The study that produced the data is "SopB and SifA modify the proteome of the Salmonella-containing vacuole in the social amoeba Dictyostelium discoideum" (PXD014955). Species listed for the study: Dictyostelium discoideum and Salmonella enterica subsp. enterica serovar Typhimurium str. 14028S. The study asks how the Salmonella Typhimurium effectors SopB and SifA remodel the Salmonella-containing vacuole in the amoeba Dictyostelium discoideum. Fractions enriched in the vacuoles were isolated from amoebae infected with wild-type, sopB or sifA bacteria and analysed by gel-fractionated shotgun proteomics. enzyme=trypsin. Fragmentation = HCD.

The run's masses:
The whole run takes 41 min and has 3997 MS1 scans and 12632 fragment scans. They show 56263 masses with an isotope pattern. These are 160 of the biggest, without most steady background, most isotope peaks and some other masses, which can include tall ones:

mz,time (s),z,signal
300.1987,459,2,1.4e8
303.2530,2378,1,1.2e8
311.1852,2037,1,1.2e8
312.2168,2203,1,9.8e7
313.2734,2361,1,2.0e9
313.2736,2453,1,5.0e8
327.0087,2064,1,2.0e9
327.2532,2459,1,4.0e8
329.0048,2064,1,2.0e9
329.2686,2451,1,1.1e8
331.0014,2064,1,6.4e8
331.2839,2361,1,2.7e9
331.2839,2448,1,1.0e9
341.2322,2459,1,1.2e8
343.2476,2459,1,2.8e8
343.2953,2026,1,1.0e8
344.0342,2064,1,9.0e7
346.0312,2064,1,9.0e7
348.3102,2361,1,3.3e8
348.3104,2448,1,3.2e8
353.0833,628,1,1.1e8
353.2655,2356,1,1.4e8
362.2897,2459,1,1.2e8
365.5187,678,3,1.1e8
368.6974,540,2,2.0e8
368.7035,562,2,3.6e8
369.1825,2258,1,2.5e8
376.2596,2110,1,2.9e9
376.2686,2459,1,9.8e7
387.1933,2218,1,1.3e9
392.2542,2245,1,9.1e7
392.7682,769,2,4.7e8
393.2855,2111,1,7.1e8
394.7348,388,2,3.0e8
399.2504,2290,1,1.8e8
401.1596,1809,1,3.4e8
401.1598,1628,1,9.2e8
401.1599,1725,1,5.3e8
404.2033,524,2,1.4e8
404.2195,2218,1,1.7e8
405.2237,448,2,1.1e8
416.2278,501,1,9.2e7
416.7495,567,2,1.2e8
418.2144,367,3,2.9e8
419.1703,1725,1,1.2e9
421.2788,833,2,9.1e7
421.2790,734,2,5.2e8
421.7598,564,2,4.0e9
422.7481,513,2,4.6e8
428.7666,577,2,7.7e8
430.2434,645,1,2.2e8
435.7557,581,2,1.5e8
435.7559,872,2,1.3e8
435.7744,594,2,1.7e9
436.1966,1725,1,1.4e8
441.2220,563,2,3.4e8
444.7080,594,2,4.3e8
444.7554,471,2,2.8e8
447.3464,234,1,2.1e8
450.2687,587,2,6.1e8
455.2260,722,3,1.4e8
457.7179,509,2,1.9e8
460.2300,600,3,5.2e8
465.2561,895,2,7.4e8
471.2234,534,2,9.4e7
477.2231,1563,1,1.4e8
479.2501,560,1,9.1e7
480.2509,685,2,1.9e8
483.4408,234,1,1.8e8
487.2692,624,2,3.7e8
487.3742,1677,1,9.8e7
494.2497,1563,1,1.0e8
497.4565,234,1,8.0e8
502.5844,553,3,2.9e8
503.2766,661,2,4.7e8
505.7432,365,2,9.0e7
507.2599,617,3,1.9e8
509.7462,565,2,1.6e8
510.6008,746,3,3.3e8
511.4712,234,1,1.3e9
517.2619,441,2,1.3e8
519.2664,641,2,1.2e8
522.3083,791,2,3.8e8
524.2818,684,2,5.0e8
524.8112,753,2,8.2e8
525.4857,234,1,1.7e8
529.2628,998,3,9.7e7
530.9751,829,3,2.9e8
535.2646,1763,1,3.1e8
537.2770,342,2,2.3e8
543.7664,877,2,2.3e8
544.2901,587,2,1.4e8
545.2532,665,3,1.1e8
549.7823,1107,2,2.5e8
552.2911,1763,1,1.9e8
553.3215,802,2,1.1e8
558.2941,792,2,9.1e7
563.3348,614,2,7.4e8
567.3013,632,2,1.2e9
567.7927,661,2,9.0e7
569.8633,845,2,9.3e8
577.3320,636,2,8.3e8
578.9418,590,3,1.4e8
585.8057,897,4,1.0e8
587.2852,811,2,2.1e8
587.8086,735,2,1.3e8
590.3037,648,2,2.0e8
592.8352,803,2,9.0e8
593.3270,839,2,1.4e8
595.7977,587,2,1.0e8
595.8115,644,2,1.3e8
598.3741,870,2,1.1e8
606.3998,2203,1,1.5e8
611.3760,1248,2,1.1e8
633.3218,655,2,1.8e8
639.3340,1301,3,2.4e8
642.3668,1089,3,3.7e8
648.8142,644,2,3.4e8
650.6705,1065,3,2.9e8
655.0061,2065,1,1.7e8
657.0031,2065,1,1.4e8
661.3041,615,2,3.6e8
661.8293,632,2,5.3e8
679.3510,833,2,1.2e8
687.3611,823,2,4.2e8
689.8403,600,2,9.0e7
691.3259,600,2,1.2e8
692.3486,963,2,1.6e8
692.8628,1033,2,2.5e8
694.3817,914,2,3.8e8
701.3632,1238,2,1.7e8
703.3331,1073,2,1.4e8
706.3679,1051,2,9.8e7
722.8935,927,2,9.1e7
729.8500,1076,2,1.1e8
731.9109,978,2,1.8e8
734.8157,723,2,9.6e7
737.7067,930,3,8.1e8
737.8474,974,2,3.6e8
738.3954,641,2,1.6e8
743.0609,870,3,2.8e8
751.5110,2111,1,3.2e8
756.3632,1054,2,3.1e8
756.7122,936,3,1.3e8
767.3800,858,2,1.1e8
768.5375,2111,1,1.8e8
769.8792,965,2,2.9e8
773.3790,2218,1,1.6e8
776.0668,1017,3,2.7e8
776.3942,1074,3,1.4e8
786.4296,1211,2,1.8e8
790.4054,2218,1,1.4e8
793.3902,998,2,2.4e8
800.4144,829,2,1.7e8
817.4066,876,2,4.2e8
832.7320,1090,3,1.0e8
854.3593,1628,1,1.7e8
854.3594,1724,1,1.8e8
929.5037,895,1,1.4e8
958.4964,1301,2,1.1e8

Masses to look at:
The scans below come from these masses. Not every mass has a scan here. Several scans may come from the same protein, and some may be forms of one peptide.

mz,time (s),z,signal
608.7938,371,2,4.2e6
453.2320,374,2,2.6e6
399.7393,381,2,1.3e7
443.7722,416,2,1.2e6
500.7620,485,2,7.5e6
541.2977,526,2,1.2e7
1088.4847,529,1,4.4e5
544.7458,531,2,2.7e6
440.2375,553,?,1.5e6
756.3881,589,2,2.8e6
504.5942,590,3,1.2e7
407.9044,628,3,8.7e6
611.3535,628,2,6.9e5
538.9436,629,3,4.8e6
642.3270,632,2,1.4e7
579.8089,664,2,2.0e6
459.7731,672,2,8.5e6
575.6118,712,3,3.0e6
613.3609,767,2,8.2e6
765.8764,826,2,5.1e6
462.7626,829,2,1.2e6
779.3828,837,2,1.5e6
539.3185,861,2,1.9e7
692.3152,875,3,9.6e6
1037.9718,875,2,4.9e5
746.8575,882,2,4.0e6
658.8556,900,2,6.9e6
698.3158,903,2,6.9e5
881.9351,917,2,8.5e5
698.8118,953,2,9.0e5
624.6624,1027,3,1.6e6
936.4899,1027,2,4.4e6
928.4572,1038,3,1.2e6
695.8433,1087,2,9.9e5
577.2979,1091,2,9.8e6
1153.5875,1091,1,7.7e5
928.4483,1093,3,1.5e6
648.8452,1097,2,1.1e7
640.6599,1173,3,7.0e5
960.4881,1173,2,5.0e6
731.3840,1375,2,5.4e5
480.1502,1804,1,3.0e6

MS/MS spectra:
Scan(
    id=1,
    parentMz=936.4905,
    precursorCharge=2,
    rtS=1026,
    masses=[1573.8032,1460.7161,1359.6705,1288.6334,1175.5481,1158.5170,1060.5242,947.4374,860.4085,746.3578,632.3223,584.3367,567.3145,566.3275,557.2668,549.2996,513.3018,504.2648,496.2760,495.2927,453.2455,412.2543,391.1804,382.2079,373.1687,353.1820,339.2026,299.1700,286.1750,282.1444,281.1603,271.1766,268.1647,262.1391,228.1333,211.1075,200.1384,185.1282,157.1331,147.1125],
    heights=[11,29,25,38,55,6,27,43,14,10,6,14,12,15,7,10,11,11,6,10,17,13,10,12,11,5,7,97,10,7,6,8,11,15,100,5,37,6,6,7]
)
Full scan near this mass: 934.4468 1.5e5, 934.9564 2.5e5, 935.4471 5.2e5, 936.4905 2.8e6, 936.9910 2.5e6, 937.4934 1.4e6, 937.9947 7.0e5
Identified fragments: 147.11: y1 +K; 262.14: y2 +D; 391.18: y3 +E; 504.26: y4 +I; 632.32: y5 +Q; 860.41: y7 +NN; 947.44: y8 +S; 1060.52: y9 +I; 1175.55: y10 +D; 1288.63: y11 +I; 1359.67: y12 +A; 1460.72: y13 +T; 1573.80: y14 +L; 228.13: b2 +NL; 299.17: b3 +A; 412.25: b4 +L; 513.30: b5 +T; 584.34: b6 +A; 373.17: y3-18; 1158.52: y10-17; 211.11: b2-17; 281.16: b3-18; 282.14: b3-17; 495.29: b5-18; 496.28: b5-17; 566.33: b6-18; 567.31: b6-17; 200.14: a2; 271.18: a3; 157.13: internal-LA-28; 185.13: internal-LA; 268.16: internal-ALT-18; 286.18: internal-ALT
Peptide candidates: {"NLALTAIDISNNQIEDK": 0.99}

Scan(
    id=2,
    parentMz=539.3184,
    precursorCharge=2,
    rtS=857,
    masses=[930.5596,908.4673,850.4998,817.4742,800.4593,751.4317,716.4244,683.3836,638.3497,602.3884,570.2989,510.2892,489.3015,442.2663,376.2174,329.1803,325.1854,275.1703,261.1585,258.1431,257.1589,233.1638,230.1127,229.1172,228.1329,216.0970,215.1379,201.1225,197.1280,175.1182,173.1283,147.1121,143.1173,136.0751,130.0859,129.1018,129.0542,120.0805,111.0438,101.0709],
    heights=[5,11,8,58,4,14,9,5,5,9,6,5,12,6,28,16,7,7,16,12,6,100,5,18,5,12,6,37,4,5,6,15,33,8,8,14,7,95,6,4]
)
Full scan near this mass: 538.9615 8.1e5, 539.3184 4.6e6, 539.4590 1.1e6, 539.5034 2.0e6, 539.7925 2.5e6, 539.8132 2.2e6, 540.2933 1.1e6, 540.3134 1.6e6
Identified fragments: 147.11: y1 +K; 275.17: y2 +Q; 376.22: y3 +T; 489.30: y4 +L; 602.39: y5 +L; 716.42: y6 +N; 817.47: y7 +T; 930.56: y8 +I; 261.16: b2 +FI; 129.10: y1-18; 130.09: y1-17; 257.16: y2-18; 258.14: y2-17; 233.16: a2; 197.13: internal-IT-18; 215.14: internal-IT; 216.10: internal-TN; 228.13: internal-NL; 230.11: internal-TQ; 329.18: internal-ITN; 442.27: internal-ITNL; 101.07: imm. Q; 120.08: imm. F
Peptide candidates: {"FITNLLTQK": 0.99}

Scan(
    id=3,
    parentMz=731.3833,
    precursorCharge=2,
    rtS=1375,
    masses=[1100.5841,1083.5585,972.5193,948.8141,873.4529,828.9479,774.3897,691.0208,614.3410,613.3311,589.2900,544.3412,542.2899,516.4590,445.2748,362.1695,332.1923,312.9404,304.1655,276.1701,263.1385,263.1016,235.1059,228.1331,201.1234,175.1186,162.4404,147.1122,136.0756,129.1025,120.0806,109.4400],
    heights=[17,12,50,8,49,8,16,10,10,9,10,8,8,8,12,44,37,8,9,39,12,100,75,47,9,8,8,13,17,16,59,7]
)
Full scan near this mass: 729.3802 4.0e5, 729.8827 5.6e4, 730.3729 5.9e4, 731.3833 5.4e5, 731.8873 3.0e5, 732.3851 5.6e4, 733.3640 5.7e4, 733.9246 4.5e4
Identified fragments: 147.11: y1 +K; 332.19: y3 +NA; 445.27: y4 +I; 544.34: y5 +V; 774.39: y7 +N(deam)D; 873.45: y8 +V; 972.52: y9 +V; 1100.58: y10 +Q; 263.10: b2 +DF; 362.17: b3 +V; 589.29: b5 +QV; 129.10: y1-18; 201.12: y2-17; 1083.56: y10-17; 542.29: y10-17^2; 235.11: a2; 228.13: internal-VQ; 120.08: imm. F
Peptide candidates: {"DFVQVVN(deam)DVINAK": 0.95}

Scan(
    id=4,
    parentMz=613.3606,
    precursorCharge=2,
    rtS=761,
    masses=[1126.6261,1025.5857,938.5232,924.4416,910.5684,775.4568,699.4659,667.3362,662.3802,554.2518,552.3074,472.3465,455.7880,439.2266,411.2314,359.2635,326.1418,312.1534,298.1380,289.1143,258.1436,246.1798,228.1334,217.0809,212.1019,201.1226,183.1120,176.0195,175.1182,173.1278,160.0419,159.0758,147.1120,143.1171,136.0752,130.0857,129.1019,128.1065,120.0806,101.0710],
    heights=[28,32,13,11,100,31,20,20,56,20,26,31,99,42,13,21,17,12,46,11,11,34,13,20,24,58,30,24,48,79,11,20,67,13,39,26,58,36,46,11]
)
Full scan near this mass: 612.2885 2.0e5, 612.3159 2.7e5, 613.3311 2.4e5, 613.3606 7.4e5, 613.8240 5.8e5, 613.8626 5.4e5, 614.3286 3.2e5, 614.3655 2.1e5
Identified fragments: 147.11: y1 +K; 246.18: y2 +V; 359.26: y3 +I; 472.35: y4 +L; 699.47: y6 +NI; 910.57: y8 +PN; 455.79: y8^2; 1025.59: y9 +D; 201.12: b2 +VT; 129.10: y1-18; 130.09: y1-17; 183.11: b2-18; 298.14: b3-18; 173.13: a2; 212.10: internal-PN; 217.08: internal-TD; 228.13: internal-NI; 326.14: internal-PNN; 439.23: internal-PNNI; 552.31: internal-PNNIL
Peptide candidates: {"VTDPNNILIVK": 0.99}

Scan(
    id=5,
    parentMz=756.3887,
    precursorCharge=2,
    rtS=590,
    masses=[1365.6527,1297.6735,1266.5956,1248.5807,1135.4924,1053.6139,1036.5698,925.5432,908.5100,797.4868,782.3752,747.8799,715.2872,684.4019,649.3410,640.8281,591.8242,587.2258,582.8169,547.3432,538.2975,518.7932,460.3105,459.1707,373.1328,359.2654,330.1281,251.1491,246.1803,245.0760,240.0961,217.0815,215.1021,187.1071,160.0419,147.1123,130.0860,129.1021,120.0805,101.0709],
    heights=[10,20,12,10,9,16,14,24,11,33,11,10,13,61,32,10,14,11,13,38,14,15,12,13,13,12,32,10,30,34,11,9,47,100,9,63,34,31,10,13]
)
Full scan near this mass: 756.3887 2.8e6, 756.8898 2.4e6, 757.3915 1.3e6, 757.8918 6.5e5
Identified fragments: 147.11: y1 +K; 246.18: y2 +V; 359.27: y3 +L; 460.31: y4 +T; 547.34: y5 +S; 684.40: y6 +H; 797.49: y7 +I; 925.54: y8 +Q; 591.82: y10^2 +EQ; 1297.67: y11 +D; 649.34: y11^2; 215.10: b2 +DV; 330.13: b3 +D; 459.17: b4 +E; 587.23: b5 +Q; 715.29: b6 +Q; 1266.60: b11; 1365.65: b12 +V; 129.10: y1-18; 130.09: y1-17; 908.51: y8-17; 1036.57: y9-17; 518.79: y9-17^2; 582.82: y10-18^2; 640.83: y11-17^2; 1135.49: b10-18; 1248.58: b11-18; 187.11: a2; 747.88: precursor-17^2; 217.08: internal-DE-28; 245.08: internal-DE; 251.15: internal-IH; 373.13: internal-DEQ; 101.07: imm. Q
Peptide candidates: {"DVDEQQIHSTLVK": 0.99}

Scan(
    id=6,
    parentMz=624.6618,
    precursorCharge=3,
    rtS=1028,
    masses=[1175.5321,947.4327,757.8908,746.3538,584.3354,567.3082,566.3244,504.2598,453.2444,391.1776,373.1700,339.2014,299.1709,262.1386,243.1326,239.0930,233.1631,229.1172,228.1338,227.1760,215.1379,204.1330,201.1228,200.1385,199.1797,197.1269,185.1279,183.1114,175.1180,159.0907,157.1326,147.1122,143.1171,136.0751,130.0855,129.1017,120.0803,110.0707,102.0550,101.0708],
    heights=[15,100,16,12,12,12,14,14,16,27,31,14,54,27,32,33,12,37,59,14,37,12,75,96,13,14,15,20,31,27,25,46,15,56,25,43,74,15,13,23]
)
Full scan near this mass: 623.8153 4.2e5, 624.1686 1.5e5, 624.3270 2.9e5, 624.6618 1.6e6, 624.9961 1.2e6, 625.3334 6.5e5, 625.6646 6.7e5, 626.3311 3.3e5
The same neutral mass as scan 1, in a different charge state and at about the same time. Shared peaks include scan 1's b3, b6, y1, y2, y3, y4, y8 and y10.
Identified fragments: 147.11: y1 +K; 262.14: y2 +D; 391.18: y3 +E; 504.26: y4 +I; 746.35: y6 +NQ; 947.43: y8 +SN; 1175.53: y10 +DI; 228.13: b2 +NL; 299.17: b3 +A; 584.34: b6 +LTA; 129.10: y1-18; 130.09: y1-17; 373.17: y3-18; 566.32: b6-18; 567.31: b6-17; 200.14: a2; 157.13: internal-LA-28; 183.11: internal-IS-18; 185.13: internal-LA; 197.13: internal-LT-18; 201.12: internal-IS; 215.14: internal-LT; 229.12: internal-ID; 243.13: internal-IE; 101.07: imm. Q; 102.06: imm. E
Peptide candidates: {"NLALTAIDISNNQIEDK": 0.99}

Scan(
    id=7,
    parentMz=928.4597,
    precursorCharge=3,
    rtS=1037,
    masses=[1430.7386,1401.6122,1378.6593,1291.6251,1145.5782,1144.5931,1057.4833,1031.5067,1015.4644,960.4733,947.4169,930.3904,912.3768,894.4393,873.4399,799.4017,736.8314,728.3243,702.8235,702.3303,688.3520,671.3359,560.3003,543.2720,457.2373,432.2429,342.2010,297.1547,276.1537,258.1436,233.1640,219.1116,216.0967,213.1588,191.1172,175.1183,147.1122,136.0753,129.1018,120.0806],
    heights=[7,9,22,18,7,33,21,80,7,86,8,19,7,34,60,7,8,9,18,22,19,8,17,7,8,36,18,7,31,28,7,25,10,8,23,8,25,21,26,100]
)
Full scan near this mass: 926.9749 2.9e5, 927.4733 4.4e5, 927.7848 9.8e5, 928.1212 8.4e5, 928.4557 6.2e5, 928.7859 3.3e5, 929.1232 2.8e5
Identified fragments: 147.11: y1 +K; 276.15: y2 +E; 432.24: y4 +GV; 560.30: y5 +Q; 688.35: y6 +Q; 873.44: y8 +GQ; 960.47: y9 +S; 1031.51: y10 +A; 1144.59: y11 +L; 219.11: b2 +AF; 947.42: b10; 129.10: y1-18; 258.14: y2-18; 543.27: y5-17; 671.34: y6-17; 930.39: b10-17; 191.12: a2; 216.10: internal-TN; 120.08: imm. F
Peptide candidates: {"AFEGNGGNSIGATNLSFLASGQQQGVEK selected as M+2": 0.85, "something else": 0.15}

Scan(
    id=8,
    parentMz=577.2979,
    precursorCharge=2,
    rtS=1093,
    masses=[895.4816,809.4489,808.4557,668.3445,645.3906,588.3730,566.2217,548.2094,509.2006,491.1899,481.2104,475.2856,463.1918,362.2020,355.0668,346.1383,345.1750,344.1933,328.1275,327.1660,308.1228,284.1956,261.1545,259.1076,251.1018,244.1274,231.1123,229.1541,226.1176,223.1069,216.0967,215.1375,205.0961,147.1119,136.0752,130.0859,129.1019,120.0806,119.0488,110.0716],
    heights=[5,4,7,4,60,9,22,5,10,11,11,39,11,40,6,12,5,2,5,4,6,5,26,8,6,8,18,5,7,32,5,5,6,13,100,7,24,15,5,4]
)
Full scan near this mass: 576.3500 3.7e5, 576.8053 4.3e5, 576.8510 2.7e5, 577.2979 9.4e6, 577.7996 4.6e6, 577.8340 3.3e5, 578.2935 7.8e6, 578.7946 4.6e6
Identified fragments: 147.11: y1 +K; 261.15: y2 +N; 362.20: y3 +T; 475.29: y4 +I; 588.37: y5 +L; 645.39: y6 +G; 808.46: y7 +Y; 895.48: y8 +S; 259.11: b2 +(pyro)-QF; 346.14: b3 +S; 509.20: b4 +Y; 566.22: b5 +G; 129.10: y1-18; 130.09: y1-17; 244.13: y2-17; 344.19: y3-18; 345.18: y3-17; 328.13: b3-18; 491.19: b4-18; 548.21: b5-18; 231.11: a2; 215.14: internal-IT; 216.10: internal-TN; 223.11: internal-SY-28; 251.10: internal-SY; 284.20: internal-GLI; 308.12: internal-SYG; 120.08: imm. F; 136.08: imm. Y
Peptide candidates: {"(pyro)-QFSYGLITNK": 0.99}

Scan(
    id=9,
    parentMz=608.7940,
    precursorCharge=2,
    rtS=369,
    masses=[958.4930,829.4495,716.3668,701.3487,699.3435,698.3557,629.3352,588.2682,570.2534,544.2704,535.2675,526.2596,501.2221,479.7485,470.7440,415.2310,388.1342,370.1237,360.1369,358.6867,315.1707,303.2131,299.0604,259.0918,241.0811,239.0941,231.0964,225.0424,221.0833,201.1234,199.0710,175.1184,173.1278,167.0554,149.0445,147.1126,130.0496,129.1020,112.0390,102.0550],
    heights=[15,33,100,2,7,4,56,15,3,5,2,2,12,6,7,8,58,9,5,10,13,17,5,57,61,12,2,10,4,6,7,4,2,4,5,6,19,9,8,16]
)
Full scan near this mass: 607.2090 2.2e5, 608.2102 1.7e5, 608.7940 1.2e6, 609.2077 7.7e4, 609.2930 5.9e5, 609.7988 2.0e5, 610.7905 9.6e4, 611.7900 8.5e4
Identified fragments: 147.11: y1 +K; 303.21: y2 +R; 629.34: y5 +PND; 315.17: y5^2; 716.37: y6 +S; 358.69: y6^2; 829.45: y7 +I; 415.23: y7^2; 958.49: y8 +E; 479.75: y8^2; 544.27: y9^2 +E; 130.05: b1 +(ac)-S; 259.09: b2 +E; 388.13: b3 +E; 501.22: b4 +I; 129.10: y1-18; 698.36: y6-18; 699.34: y6-17; 470.74: y8-18^2; 535.27: y9-18^2; 241.08: b2-18; 370.12: b3-18; 102.06: a1; 231.10: a2; 360.14: a3; 173.13: internal-IS-28; 201.12: internal-IS
Peptide candidates: {"(ac)-SEEISPNDRK": 0.99}

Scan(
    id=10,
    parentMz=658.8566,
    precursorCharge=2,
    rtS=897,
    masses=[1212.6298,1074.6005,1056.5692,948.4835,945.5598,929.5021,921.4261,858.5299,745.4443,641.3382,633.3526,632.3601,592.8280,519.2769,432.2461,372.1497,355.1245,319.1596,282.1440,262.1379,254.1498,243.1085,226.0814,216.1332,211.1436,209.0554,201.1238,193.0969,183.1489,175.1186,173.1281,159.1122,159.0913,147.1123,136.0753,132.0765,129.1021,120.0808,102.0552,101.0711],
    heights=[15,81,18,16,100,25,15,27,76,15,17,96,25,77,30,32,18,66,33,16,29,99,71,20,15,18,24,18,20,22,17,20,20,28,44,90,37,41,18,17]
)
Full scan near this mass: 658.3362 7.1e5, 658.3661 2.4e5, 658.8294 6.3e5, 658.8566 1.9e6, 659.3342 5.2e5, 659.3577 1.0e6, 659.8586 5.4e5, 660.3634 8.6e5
Identified fragments: 147.11: y1 +K; 262.14: y2 +D; 319.16: y3 +G; 432.25: y4 +I; 519.28: y5 +S; 632.36: y6 +L; 745.44: y7 +L; 858.53: y8 +L; 945.56: y9 +S; 1074.60: y10 +E; 243.11: b2 +NQ; 372.15: b3 +E; 129.10: y1-18; 592.83: y11-18^2; 226.08: b2-17; 355.12: b3-17; 173.13: internal-SL-28; 201.12: internal-SL; 101.07: imm. Q; 102.06: imm. E
Peptide candidates: {"NQESLLLSIGDK": 0.99}

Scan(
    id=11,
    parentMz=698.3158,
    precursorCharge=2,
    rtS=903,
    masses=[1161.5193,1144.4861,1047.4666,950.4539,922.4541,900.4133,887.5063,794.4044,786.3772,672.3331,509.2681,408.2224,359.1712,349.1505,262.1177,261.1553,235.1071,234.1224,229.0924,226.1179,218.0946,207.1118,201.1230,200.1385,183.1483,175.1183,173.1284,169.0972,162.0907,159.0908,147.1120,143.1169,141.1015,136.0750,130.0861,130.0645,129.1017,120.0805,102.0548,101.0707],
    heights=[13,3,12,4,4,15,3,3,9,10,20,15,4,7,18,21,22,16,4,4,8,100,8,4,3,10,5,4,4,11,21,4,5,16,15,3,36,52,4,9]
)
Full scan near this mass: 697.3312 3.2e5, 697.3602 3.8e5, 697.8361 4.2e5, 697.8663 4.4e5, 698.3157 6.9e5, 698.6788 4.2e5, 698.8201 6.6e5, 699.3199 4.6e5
Identified fragments: 147.11: y1 +K; 261.16: y2 +N; 408.22: y3 +F; 509.27: y4 +T; 672.33: y5 +Y; 786.38: y6 +N; 900.41: y7 +N; 1161.52: y9 +NF; 235.11: b2 +SF; 349.15: b3 +N; 129.10: y1-18; 130.09: y1-17; 1144.49: y9-17; 207.11: a2; 229.09: internal-NN; 234.12: internal-FN-28; 262.12: internal-FN; 120.08: imm. F; 136.08: imm. Y
Peptide candidates: {"SFNFNNYTFNK": 0.90}

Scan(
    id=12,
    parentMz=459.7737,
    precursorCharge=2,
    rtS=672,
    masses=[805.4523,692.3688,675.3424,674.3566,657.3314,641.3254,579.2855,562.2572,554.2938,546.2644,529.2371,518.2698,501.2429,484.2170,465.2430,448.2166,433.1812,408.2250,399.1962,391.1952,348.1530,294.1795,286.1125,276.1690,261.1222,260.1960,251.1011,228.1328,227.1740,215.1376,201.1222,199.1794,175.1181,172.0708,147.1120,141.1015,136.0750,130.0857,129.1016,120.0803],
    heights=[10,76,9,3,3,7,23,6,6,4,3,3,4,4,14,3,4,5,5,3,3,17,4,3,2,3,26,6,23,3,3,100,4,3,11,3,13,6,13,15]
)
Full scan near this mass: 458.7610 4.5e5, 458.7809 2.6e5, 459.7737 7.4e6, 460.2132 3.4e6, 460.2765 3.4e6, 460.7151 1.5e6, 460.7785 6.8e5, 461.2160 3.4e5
Identified fragments: 147.11: y1 +K; 294.18: y2 +F; 408.23: y3 +N; 465.24: y4 +G; 579.29: y5 +N; 692.37: y6 +L; 805.45: y7 +I; 227.17: b2 +LI; 129.10: y1-18; 130.09: y1-17; 276.17: y2-18; 391.20: y3-17; 448.22: y4-17; 562.26: y5-17; 675.34: y6-17; 199.18: a2; 172.07: internal-NG; 228.13: internal-LN; 286.11: internal-NGN; 399.20: internal-LNGN; 433.18: internal-NGNF; 120.08: imm. F
Peptide candidates: {"LILNGNFK": 0.99}

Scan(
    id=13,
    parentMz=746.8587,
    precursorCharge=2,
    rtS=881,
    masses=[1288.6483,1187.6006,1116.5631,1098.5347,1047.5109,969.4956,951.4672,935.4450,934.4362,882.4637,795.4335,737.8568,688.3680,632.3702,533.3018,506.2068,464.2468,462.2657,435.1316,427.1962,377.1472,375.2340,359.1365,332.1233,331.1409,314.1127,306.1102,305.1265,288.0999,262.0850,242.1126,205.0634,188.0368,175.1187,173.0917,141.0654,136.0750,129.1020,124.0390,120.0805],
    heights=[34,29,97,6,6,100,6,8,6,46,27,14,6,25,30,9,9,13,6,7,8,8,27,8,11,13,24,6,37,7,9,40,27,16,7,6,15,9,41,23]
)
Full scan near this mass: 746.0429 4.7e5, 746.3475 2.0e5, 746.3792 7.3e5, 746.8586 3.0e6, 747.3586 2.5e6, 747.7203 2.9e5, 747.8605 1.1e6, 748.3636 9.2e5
Identified fragments: 175.12: y1 +R; 375.23: y3 +SL; 462.27: y4 +S; 533.30: y5 +A; 632.37: y6 +V; 795.43: y7 +Y; 882.46: y8 +S; 969.50: y9 +S; 1116.56: y10 +F; 1187.60: y11 +A; 1288.65: y12 +T; 205.06: b2 +GM(ox); 306.11: b3 +T; 377.15: b4 +A; 141.07: b2-64; 242.11: b3-64; 288.10: b3-18; 359.14: b4-18; 506.21: b5-18; 737.86: precursor-18^2; 173.09: internal-TA; 120.08: imm. F; 136.08: imm. Y
Peptide candidates: {"GM(ox)TAFSSYVASSLR": 0.99}

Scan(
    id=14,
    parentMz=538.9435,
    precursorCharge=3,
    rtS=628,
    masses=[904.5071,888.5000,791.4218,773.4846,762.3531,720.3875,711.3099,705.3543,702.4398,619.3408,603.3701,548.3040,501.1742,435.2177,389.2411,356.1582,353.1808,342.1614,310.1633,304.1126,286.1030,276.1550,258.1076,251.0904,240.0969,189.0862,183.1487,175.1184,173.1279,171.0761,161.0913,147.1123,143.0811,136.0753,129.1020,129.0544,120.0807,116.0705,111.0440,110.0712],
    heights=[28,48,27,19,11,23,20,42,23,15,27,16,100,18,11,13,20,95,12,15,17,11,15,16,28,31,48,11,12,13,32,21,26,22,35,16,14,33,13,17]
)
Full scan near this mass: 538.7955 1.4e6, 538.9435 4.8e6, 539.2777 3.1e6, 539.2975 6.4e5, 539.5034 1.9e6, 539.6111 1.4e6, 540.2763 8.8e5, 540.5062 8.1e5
Identified fragments: 147.11: y1 +K; 435.22: y4 +SSN; 548.30: y5 +L; 619.34: y6 +A; 720.39: y7 +T; 791.42: y8 +A; 904.51: y9 +I; 501.17: b4; 251.09: b4^2; 711.31: b6 +PI; 356.16: b6^2; 129.10: y1-18; 110.07: imm. H
Peptide candidates: {"HDTM(ox)PIIATALSSNK": 0.99}

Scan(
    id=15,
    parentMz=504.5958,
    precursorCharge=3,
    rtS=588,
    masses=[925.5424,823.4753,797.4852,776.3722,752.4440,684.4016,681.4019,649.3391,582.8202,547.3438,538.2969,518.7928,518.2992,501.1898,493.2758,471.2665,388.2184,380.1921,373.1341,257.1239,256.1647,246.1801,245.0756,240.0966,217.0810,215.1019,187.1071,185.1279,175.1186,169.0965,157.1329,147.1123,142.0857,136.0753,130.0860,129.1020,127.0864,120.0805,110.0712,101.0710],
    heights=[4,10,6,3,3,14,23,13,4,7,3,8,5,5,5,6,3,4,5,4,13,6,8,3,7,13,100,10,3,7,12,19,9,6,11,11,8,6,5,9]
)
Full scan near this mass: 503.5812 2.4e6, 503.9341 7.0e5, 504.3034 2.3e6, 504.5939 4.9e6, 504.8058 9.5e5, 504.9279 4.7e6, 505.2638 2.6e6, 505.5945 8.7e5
Same neutral mass as scan 5, in a different charge state and at about the same time. The peaks in common include that scan's b2, y1, y2, y5, y6, y7, y8 and y11^2.
Identified fragments: 147.11: y1 +K; 246.18: y2 +V; 547.34: y5 +STL; 684.40: y6 +H; 797.49: y7 +I; 925.54: y8 +Q; 649.34: y11^2 +DEQ; 215.10: b2 +DV; 129.10: y1-18; 130.09: y1-17; 518.30: y9-18^2; 518.79: y9-17^2; 582.82: y10-18^2; 187.11: a2; 217.08: internal-DE-28; 245.08: internal-DE; 257.12: internal-QQ; 373.13: internal-DEQ; 501.19: internal-DEQQ; 101.07: imm. Q; 110.07: imm. H
Peptide candidates: {"DVDEQQIHSTLVK": 0.99}

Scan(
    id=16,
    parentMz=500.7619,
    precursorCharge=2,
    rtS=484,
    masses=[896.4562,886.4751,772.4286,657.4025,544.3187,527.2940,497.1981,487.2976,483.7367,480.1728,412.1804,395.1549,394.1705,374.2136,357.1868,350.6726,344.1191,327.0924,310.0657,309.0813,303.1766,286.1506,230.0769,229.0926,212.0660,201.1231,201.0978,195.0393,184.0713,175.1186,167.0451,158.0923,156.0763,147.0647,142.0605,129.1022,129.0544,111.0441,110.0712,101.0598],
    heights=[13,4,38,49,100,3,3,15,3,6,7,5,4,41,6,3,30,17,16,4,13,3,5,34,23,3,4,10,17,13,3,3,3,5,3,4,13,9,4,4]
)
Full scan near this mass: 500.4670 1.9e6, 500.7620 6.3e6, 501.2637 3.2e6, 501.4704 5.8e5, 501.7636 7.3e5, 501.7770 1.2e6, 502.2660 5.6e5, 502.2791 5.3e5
Identified fragments: 175.12: y1 +R; 303.18: y3 +GA; 374.21: y4 +A; 487.30: y5 +I; 544.32: y6 +G; 657.40: y7 +L; 772.43: y8 +D; 886.48: y9 +N; 229.09: b2 +NN; 344.12: b3 +D; 158.09: y1-17; 286.15: y3-17; 357.19: y4-17; 527.29: y6-17; 212.07: b2-17; 327.09: b3-17; 497.20: b5-17; 201.10: a2; 230.08: internal-ND
Peptide candidates: {"NNDLGIAGAR": 0.99}

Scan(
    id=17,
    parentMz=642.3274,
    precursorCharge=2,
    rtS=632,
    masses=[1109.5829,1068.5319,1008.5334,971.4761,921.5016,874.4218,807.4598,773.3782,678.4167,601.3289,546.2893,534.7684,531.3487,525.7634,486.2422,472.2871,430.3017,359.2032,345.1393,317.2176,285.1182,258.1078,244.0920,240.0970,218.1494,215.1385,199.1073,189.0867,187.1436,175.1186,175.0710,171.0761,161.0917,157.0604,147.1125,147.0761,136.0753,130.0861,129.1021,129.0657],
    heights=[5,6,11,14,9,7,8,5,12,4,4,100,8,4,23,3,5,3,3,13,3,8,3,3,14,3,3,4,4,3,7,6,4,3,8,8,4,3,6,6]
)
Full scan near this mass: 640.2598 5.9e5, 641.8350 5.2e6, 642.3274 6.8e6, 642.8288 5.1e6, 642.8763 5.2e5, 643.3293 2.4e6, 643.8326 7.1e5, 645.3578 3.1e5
Identified fragments: 147.11: y1 +K; 218.15: y2 +A; 317.22: y3 +V; 430.30: y4 +I; 531.35: y5 +T; 678.42: y6 +F; 807.46: y7 +E; 921.50: y8 +N; 1008.53: y9 +S; 1109.58: y10 +T; 175.07: b2 +SS; 129.10: y1-18; 130.09: y1-17; 546.29: y10-18^2; 157.06: b2-18; 258.11: b3-18; 345.14: b4-18; 147.08: a2
Peptide candidates: {"SSTSNEFTIVAK": 0.99}
Likely also present: LTPPTGDELPSR (2+), giving 175.12: y1; 215.14: b2; 359.20: y3; 472.29: y4; 601.33: y5; 773.38: y7; 874.42: y8; 971.48: y9; 1068.53: y10

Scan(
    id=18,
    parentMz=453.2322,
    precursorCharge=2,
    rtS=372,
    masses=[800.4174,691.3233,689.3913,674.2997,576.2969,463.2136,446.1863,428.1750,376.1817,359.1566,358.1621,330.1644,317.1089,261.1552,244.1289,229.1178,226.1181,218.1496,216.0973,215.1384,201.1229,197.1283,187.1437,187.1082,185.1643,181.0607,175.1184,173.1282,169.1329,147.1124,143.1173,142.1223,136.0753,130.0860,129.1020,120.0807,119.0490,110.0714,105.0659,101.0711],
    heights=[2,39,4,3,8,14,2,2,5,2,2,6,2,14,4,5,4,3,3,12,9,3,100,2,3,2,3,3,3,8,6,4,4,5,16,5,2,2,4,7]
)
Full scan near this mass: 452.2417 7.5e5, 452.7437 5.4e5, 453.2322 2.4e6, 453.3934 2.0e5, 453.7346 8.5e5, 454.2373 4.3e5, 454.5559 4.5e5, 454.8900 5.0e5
Identified fragments: 147.11: y1 +K; 261.16: y2 +N; 376.18: y3 +D; 463.21: y4 +S; 576.30: y5 +I; 691.32: y6 +D; 215.14: b2 +TI; 330.16: b3 +D; 129.10: y1-18; 130.09: y1-17; 244.13: y2-17; 359.16: y3-17; 446.19: y4-17; 674.30: y6-17; 197.13: b2-18; 187.14: a2; 173.13: internal-IS-28; 201.12: internal-IS; 229.12: internal-ID; 317.11: internal-SDN
Peptide candidates: {"TIDISDNK": 0.99}

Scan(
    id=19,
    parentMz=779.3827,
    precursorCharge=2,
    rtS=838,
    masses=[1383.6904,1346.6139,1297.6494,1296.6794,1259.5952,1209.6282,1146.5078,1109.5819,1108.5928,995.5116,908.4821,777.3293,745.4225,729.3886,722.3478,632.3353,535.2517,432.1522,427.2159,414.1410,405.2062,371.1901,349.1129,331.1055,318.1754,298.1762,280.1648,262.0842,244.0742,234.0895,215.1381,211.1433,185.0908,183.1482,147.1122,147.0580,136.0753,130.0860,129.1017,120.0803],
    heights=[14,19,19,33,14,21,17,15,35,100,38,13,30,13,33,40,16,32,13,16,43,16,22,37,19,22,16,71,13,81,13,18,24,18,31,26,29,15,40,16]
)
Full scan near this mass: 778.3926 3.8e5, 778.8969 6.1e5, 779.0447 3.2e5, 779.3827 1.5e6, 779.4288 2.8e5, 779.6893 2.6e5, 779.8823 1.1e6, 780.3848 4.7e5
Identified fragments: 147.11: y1 +K; 318.18: y3 +GN; 405.21: y4 +S; 632.34: y6 +NL; 745.42: y7 +L; 908.48: y8 +Y; 995.51: y9 +S; 1108.59: y10 +L; 1209.63: y11 +T; 1296.68: y12 +S; 1383.69: y13 +S; 262.08: b2 +(carb)-MS; 349.11: b3 +S; 129.10: y1-18; 130.09: y1-17; 244.07: b2-18; 331.11: b3-18; 432.15: b4-18; 147.06: a1; 234.09: a2; 215.14: internal-TL; 136.08: imm. Y
Peptide candidates: {"(carb)-MSSTLSYLNLSGNK": 0.75, "something else": 0.25}

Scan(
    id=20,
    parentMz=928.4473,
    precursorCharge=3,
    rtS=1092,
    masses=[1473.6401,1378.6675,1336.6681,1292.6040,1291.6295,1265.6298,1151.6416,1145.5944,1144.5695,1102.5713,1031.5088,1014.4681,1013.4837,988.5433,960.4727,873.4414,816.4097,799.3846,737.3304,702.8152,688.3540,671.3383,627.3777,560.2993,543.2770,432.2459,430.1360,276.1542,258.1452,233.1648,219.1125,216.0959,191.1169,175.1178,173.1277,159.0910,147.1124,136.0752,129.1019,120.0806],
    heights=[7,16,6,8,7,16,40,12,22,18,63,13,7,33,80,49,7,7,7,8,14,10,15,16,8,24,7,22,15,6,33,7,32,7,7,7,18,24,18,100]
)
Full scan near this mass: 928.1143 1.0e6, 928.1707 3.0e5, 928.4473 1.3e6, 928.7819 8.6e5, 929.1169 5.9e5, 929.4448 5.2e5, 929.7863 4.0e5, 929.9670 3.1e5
Identified fragments: 147.11: y1 +K; 276.15: y2 +E; 432.25: y4 +GV; 560.30: y5 +Q; 688.35: y6 +Q; 873.44: y8 +GQ; 960.47: y9 +S; 1031.51: y10 +A; 219.11: b2 +AF; 129.10: y1-18; 258.15: y2-18; 543.28: y5-17; 671.34: y6-17; 799.38: y7-17; 191.12: a2; 216.10: internal-TN; 120.08: imm. F
Peptide candidates: {"AFEGN(deam)GGNSIGATNLSFLASGQQQGVEK selected as M+1": 0.60, "AFEGNGGN(deam)SIGATNLSFLASGQQQGVEK selected as M+1": 0.15, "AFEGNGGNSIGATN(deam)LSFLASGQQQGVEK selected as M+1": 0.15}

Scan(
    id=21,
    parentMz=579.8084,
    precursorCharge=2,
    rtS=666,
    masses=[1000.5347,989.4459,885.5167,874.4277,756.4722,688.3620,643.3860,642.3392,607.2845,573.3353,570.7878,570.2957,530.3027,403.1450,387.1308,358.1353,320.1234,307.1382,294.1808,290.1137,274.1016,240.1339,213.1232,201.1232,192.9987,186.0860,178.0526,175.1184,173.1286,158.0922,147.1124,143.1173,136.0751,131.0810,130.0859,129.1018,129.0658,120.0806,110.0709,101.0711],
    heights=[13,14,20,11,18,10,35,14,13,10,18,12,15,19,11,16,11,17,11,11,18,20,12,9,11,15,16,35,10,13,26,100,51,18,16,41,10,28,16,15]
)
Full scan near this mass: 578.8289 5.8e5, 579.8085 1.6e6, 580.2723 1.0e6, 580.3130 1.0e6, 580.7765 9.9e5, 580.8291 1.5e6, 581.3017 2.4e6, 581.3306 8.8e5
Identified fragments: 175.12: y1 +R; 530.30: y4 +NQI; 643.39: y5 +I; 756.47: y6 +I; 885.52: y7 +E; 1000.53: y8 +D; 274.10: b2 +(cam)-TD; 403.15: b3 +E; 158.09: y1-17; 131.08: a1; 101.07: imm. Q
Peptide candidates: {"(cam)-TDEIINQIR": 0.70, "TD(cam)EIINQIR": 0.15, "something else": 0.15}
The site of the modification is ambiguous.

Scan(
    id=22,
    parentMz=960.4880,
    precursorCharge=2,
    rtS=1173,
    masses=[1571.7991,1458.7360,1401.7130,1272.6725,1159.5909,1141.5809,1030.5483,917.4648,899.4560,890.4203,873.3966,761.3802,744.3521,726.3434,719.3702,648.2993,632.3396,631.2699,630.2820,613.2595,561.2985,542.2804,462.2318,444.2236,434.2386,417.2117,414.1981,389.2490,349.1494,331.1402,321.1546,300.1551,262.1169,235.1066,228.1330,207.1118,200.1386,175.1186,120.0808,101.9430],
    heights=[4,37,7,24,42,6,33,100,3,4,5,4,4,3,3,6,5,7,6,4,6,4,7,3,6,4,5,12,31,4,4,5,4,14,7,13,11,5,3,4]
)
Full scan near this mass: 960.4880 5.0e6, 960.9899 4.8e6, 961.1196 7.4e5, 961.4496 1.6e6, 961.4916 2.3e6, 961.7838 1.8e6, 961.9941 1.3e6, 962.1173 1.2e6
Identified fragments: 175.12: y1 +R; 389.25: y3 +TI; 561.30: y5 +GD; 632.34: y6 +A; 719.37: y7 +S; 917.46: y9 +PT; 1030.55: y10 +L; 1159.59: y11 +E; 1272.67: y12 +I; 1401.71: y13 +E; 1458.74: y14 +G; 235.11: b2 +SF; 349.15: b3 +N; 462.23: b4 +I; 648.30: b6 +GE; 761.38: b7 +I; 890.42: b8 +E; 899.46: y9-18; 1141.58: y11-18; 331.14: b3-18; 444.22: b4-18; 630.28: b6-18; 631.27: b6-17; 744.35: b7-17; 873.40: b8-17; 207.11: a2; 321.15: a3; 434.24: a4; 200.14: internal-NI-28; 228.13: internal-NI; 262.12: internal-FN; 300.16: internal-IGE; 414.20: internal-NIGE; 120.08: imm. F
Peptide candidates: {"SFNIGEIELPTSAGDTIR": 0.99}

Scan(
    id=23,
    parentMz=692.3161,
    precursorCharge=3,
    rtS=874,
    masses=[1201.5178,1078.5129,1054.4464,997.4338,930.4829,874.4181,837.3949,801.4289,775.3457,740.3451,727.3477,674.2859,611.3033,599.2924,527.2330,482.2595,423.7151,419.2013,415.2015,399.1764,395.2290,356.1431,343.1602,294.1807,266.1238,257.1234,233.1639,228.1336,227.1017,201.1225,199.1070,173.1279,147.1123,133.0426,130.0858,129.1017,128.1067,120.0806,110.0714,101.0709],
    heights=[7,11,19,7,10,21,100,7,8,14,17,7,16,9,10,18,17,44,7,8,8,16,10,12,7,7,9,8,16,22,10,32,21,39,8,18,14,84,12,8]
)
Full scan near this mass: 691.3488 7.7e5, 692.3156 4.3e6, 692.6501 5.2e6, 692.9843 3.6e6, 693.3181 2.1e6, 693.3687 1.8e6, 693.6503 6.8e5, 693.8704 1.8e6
Identified fragments: 147.11: y1 +K; 294.18: y2 +F; 395.23: y3 +T; 482.26: y4 +S; 611.30: y5 +E; 740.35: y6 +E; 837.39: y7 +P; 419.20: y7^2; 997.43: y8 +C(cam); 1054.45: y9 +G; 1201.52: y10 +F; 201.12: b2 +VT; 599.29: b5 +FNH; 727.35: b6 +Q; 874.42: b7 +F; 1078.51: b9 +FG; 129.10: y1-18; 130.09: y1-17; 173.13: a2; 199.11: internal-PE-28; 227.10: internal-PE; 266.12: internal-HQ; 356.14: internal-PEE; 399.18: internal-FNH; 527.23: internal-FNHQ; 101.07: imm. Q; 110.07: imm. H; 120.08: imm. F; 133.04: imm. C(cam)
Peptide candidates: {"VTFNHQFFGC(cam)PEESTFK": 0.99}

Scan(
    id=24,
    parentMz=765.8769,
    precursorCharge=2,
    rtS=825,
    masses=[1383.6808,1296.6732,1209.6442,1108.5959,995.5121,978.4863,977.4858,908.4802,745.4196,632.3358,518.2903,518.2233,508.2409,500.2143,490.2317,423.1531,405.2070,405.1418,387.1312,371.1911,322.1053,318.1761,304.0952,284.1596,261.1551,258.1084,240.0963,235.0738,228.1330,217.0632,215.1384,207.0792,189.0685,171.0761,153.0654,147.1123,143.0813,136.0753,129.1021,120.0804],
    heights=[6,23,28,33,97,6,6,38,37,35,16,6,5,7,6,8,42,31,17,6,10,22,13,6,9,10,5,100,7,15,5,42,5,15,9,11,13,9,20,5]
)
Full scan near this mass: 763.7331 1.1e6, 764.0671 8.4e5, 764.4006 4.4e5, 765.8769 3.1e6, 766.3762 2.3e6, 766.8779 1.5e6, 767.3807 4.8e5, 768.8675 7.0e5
Identified fragments: 147.11: y1 +K; 261.16: y2 +N; 318.18: y3 +G; 405.21: y4 +S; 518.29: y5 +L; 632.34: y6 +N; 745.42: y7 +L; 908.48: y8 +Y; 995.51: y9 +S; 1108.60: y10 +L; 1209.64: y11 +T; 1296.67: y12 +S; 235.07: b2 +M(ox)S; 322.11: b3 +S; 423.15: b4 +T; 129.10: y1-18; 978.49: y9-17; 171.08: b2-64; 217.06: b2-18; 258.11: b3-64; 304.10: b3-18; 405.14: b4-18; 518.22: b5-18; 207.08: a2; 215.14: internal-TL; 228.13: internal-LN; 136.08: imm. Y
Peptide candidates: {"M(ox)SSTLSYLNLSGNK": 0.99}

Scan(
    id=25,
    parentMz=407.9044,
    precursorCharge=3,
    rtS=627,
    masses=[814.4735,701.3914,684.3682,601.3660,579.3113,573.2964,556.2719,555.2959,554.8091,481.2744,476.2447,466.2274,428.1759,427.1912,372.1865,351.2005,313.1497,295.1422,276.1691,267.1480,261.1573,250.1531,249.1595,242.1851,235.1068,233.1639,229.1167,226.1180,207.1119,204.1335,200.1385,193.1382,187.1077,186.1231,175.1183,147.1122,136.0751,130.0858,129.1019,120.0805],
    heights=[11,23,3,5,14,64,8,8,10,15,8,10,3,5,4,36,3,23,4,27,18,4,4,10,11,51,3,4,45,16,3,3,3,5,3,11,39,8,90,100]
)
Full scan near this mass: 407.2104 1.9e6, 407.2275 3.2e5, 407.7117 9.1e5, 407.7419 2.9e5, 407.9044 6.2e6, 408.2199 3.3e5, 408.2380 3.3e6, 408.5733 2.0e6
Identified fragments: 147.11: y1 +K; 476.24: y4 +SQN; 573.30: y5 +P; 701.39: y6 +K; 351.20: y6^2; 814.47: y7 +L; 554.81: y9^2 +FF; 261.16: b2 +IF; 481.27: b8^2; 129.10: y1-18; 130.09: y1-17; 372.19: y3-17; 556.27: y5-17; 684.37: y6-17; 233.16: a2; 242.19: internal-LK; 267.15: internal-FF-28; 295.14: internal-FF; 313.15: internal-PSQ; 427.19: internal-PSQN; 120.08: imm. F
Peptide candidates: {"IFFLKPSQNK": 0.99}

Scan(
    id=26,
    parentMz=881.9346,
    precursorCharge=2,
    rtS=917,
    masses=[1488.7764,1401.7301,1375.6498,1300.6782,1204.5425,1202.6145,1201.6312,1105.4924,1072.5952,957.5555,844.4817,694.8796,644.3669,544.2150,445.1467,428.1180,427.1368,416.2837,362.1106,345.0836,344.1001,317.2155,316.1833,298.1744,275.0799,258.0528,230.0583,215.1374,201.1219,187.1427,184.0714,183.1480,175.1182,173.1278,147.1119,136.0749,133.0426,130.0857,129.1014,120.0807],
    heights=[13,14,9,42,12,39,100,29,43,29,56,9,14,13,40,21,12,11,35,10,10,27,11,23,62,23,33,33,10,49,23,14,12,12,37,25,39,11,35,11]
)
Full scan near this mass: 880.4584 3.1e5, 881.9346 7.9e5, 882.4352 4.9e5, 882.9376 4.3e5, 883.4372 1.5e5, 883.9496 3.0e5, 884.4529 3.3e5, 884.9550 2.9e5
Identified fragments: 147.11: y1 +K; 317.22: y3 +GL; 416.28: y4 +V; 644.37: y6 +NN; 844.48: y8 +SL; 1072.60: y10 +DL; 1201.63: y11 +E; 1488.78: y14 +STV; 275.08: b2 +C(cam)N; 362.11: b3 +S; 129.10: y1-18; 130.09: y1-17; 258.05: b2-17; 344.10: b3-18; 345.08: b3-17; 445.15: b4-18; 544.22: b5-18; 133.04: a1; 173.13: internal-TV-28; 201.12: internal-TV
Peptide candidates: {"C(cam)NSTVEDLSLNNVGLK": 0.99}

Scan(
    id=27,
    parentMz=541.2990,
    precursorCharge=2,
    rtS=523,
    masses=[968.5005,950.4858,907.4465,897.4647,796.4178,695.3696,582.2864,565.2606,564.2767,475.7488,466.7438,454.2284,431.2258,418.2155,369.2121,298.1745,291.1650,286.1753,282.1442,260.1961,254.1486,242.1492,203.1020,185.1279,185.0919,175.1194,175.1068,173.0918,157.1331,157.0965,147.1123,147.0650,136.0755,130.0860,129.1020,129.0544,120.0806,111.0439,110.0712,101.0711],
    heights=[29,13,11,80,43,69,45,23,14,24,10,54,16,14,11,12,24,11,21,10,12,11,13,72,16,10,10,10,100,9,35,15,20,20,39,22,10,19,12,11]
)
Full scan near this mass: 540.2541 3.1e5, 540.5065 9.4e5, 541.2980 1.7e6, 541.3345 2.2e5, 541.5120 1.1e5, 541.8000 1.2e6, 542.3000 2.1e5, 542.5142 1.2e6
Identified fragments: 147.11: y1 +K; 291.17: y3 +GS; 454.23: y4 +Y; 582.29: y5 +Q; 695.37: y6 +I; 796.42: y7 +T; 897.46: y8 +T; 968.50: y9 +A; 185.13: b2 +LA; 286.18: b3 +T; 129.10: y1-18; 130.09: y1-17; 564.28: y5-18; 565.26: y5-17; 950.49: y9-18; 475.75: y9-18^2; 369.21: b4-18; 157.13: a2; 173.09: internal-AT; 175.11: internal-TT-28; 185.09: internal-TT-18; 203.10: internal-TT; 242.15: internal-IQ; 101.07: imm. Q; 136.08: imm. Y
Peptide candidates: {"LATTIQYGSK": 0.99}

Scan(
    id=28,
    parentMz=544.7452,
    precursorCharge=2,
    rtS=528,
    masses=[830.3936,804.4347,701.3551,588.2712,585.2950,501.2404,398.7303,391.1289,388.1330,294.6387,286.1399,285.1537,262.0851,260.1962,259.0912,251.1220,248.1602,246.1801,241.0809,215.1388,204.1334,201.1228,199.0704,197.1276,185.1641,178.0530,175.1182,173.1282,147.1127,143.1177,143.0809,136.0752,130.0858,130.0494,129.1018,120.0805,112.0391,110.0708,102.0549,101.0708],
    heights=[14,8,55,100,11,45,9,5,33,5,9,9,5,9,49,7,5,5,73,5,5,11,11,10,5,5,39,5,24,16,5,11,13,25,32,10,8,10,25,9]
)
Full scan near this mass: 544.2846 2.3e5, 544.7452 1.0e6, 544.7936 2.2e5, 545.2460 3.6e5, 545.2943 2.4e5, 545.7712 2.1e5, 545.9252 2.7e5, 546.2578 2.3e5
Relative to scan 9, the neutral mass is about 128.10 Da lighter. Recurring here: that scan's b1, b2 and b3. Shifted by that mass, divided by the ion's charge: that scan's y2 to 175.12 (y1 here), y5 to 501.24 (y4 here), y5^2 to 251.12 (y4^2 here), y6 to 588.27 (y5 here), y6^2 to 294.64 (y5^2 here).
Identified fragments: 175.12: y1 +R; 501.24: y4 +PND; 251.12: y4^2; 588.27: y5 +S; 294.64: y5^2; 701.36: y6 +I; 830.39: y7 +E; 130.05: b1 +(ac)-S; 259.09: b2 +E; 388.13: b3 +E; 241.08: b2-18; 102.05: a1; 173.13: internal-IS-28; 201.12: internal-IS
Peptide candidates: {"(ac)-SEEISPNDR": 0.99}

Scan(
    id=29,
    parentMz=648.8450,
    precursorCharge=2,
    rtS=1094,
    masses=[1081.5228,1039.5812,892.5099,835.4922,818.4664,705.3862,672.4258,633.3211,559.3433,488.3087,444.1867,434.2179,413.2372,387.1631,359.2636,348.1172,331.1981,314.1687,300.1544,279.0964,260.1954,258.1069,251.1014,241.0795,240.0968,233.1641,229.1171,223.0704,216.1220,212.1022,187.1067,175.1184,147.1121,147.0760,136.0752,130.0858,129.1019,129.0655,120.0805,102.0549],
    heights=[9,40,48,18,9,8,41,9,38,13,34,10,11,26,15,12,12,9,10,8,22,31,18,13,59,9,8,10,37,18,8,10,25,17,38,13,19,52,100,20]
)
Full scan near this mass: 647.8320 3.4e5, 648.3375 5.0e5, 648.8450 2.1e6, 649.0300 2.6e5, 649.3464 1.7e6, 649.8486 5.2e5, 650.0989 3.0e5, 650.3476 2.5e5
Identified fragments: 147.11: y1 +K; 260.20: y2 +L; 359.26: y3 +V; 488.31: y4 +E; 559.34: y5 +A; 672.43: y6 +L; 835.49: y7 +Y; 892.51: y8 +G; 1039.58: y9 +F; 258.11: b2 +EQ; 129.10: y1-18; 130.09: y1-17; 818.47: y7-17; 240.10: b2-18; 241.08: b2-17; 387.16: b3-18; 444.19: b4-18; 102.05: a1; 229.12: internal-EV; 300.15: internal-AEV; 314.17: internal-LAE; 413.24: internal-LAEV; 120.08: imm. F; 136.08: imm. Y
Peptide candidates: {"EQFGYLAEVLK": 0.99}

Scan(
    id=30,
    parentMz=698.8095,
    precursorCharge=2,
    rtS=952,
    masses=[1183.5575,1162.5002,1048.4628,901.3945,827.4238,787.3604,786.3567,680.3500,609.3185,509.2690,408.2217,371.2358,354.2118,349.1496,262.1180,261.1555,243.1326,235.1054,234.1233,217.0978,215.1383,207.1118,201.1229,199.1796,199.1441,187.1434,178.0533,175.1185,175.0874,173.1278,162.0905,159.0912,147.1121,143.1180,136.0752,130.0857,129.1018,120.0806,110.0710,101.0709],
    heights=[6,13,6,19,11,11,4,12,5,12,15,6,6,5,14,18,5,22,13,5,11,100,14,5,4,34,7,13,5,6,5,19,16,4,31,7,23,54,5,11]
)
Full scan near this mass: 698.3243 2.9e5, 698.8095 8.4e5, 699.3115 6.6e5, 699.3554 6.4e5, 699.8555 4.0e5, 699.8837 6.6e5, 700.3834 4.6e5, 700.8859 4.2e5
Compared with scan 11, this peptide measures about 0.99 Da heavier. Recurring here: scan 11's b2, b3, y1, y2, y3 and y4. Moved by the same mass: that scan's y6 to 787.36, y7 to 901.39, y9 to 1162.50.
Identified fragments: 147.11: y1 +K; 261.16: y2 +N; 408.22: y3 +F; 509.27: y4 +T; 787.36: y6 +N(deam)Y; 901.39: y7 +N; 1048.46: y8 +F; 1162.50: y9 +N; 235.11: b2 +SF; 349.15: b3 +N; 129.10: y1-18; 130.09: y1-17; 217.10: b2-18; 207.11: a2; 234.12: internal-FN-28; 262.12: internal-FN; 120.08: imm. F; 136.08: imm. Y
Peptide candidates: {"SFNFNN(deam)YTFNK": 0.90, "SFNFN(deam)NYTFNK": 0.05}
The site of the modification is ambiguous.

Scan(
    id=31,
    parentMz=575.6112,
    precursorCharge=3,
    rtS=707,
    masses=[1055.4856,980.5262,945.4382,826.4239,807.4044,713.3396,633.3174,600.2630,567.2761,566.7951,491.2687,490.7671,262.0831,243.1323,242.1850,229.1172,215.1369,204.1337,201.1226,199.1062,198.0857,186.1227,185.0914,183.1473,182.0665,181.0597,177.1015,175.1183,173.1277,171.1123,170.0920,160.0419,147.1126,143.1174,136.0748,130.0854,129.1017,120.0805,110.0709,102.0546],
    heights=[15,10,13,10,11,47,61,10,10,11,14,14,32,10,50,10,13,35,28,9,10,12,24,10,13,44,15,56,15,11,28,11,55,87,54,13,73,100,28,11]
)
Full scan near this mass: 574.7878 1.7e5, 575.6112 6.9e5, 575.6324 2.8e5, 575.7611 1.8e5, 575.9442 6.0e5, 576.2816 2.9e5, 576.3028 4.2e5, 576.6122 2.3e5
Identified fragments: 175.12: y1 +R; 600.26: y4 +QC(cam)H; 713.34: y5 +I; 826.42: y6 +I; 1055.49: y8 +ND; 633.32: y10^2 +PL; 262.08: b2 +NM(ox); 198.09: b2-64; 110.07: imm. H
Peptide candidates: {"NM(ox)PTPLNDIIQC(cam)HR": 0.99}

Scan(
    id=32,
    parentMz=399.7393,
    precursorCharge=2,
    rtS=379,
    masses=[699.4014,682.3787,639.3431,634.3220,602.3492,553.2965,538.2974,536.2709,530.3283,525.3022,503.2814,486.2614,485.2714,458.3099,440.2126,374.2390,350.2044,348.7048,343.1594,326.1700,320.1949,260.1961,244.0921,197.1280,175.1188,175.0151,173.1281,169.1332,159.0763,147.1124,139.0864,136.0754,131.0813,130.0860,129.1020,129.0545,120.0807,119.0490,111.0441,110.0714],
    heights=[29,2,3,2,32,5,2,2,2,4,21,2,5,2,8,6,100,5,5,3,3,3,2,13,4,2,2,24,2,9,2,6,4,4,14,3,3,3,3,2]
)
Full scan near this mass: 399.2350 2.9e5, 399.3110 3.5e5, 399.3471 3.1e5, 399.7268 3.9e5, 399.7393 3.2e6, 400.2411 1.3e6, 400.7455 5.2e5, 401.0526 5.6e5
Identified fragments: 147.11: y1 +K; 260.20: y2 +L; 374.24: y3 +N; 503.28: y4 +E; 602.35: y5 +V; 699.40: y6 +P; 350.20: y6^2; 197.13: b2 +VP; 129.10: y1-18; 130.09: y1-17; 485.27: y4-18; 682.38: y6-17; 169.13: a2; 244.09: internal-EN; 326.17: internal-PVE; 343.16: internal-VEN; 440.21: internal-PVEN; 553.30: internal-PVENL
Peptide candidates: {"VPVENLK": 0.98}

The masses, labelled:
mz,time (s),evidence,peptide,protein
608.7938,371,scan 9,(ac)-SEEISPNDRK,carmil
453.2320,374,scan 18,TIDISDNK,carmil
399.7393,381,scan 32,VPVENLK,carmil
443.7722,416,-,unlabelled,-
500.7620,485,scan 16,NNDLGIAGAR,carmil
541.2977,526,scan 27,LATTIQYGSK,carmil
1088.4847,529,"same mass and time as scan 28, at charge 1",(ac)-SEEISPNDR,carmil
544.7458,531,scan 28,(ac)-SEEISPNDR,carmil
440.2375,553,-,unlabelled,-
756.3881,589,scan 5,DVDEQQIHSTLVK,carmil
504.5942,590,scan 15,DVDEQQIHSTLVK,carmil
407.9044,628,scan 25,IFFLKPSQNK,carmil
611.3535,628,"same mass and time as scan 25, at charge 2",IFFLKPSQNK,carmil
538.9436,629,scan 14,HDTM(ox)PIIATALSSNK,carmil
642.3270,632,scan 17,SSTSNEFTIVAK,carmil
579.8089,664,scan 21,(cam)-TDEIINQIR (site uncertain),carmil
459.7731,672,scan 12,LILNGNFK,carmil
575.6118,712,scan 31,NM(ox)PTPLNDIIQC(cam)HR,carmil
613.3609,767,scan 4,VTDPNNILIVK,carmil
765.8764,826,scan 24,M(ox)SSTLSYLNLSGNK,carmil
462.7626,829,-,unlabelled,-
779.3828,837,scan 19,(carb)-MSSTLSYLNLSGNK (uncertain),"carmil, if the peptide is right"
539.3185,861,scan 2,FITNLLTQK,carmil
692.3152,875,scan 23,VTFNHQFFGC(cam)PEESTFK,carmil
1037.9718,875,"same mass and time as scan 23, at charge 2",VTFNHQFFGC(cam)PEESTFK,carmil
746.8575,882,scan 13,GM(ox)TAFSSYVASSLR,carmil
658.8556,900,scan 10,NQESLLLSIGDK,carmil
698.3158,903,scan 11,SFNFNNYTFNK,carmil
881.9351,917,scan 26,C(cam)NSTVEDLSLNNVGLK,carmil
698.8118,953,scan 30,SFNFNN(deam)YTFNK (site uncertain),carmil
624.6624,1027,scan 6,NLALTAIDISNNQIEDK,carmil
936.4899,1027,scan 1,NLALTAIDISNNQIEDK,carmil
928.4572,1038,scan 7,AFEGNGGNSIGATNLSFLASGQQQGVEK selected as M+2,carmil
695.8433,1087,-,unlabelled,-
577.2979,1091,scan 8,(pyro)-QFSYGLITNK,carmil
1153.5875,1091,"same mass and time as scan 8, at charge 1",(pyro)-QFSYGLITNK,carmil
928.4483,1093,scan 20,AFEGN(deam)GGNSIGATNLSFLASGQQQGVEK selected as M+1 (uncertain),carmil
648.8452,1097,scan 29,EQFGYLAEVLK,carmil
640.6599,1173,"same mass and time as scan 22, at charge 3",SFNIGEIELPTSAGDTIR,carmil
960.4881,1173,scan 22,SFNIGEIELPTSAGDTIR,carmil
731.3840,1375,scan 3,DFVQVVN(deam)DVINAK,carmil
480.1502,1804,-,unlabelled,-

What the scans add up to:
- Scans 1, 2, 3, 4, 5, 6, 7, 8, 9, 10, 11, 12, 13, 14, 15, 16, 17, 18, 20, 21, 22, 23, 24, 25, 26, 27, 28, 29, 30, 31 and 32: 27 peptides of Protein CARMIL (carmil, Q95VZ3). These scans cover residues 2-32, 53-62, 77-88, 93-128, 184-201, 215-298, 328-341, 388-395, 424-430, 451-460, 504-511, 624-637, 661-688, 700-710, 743-755 and 782-804 of its 1050 residues. Scan 19 may belong here too.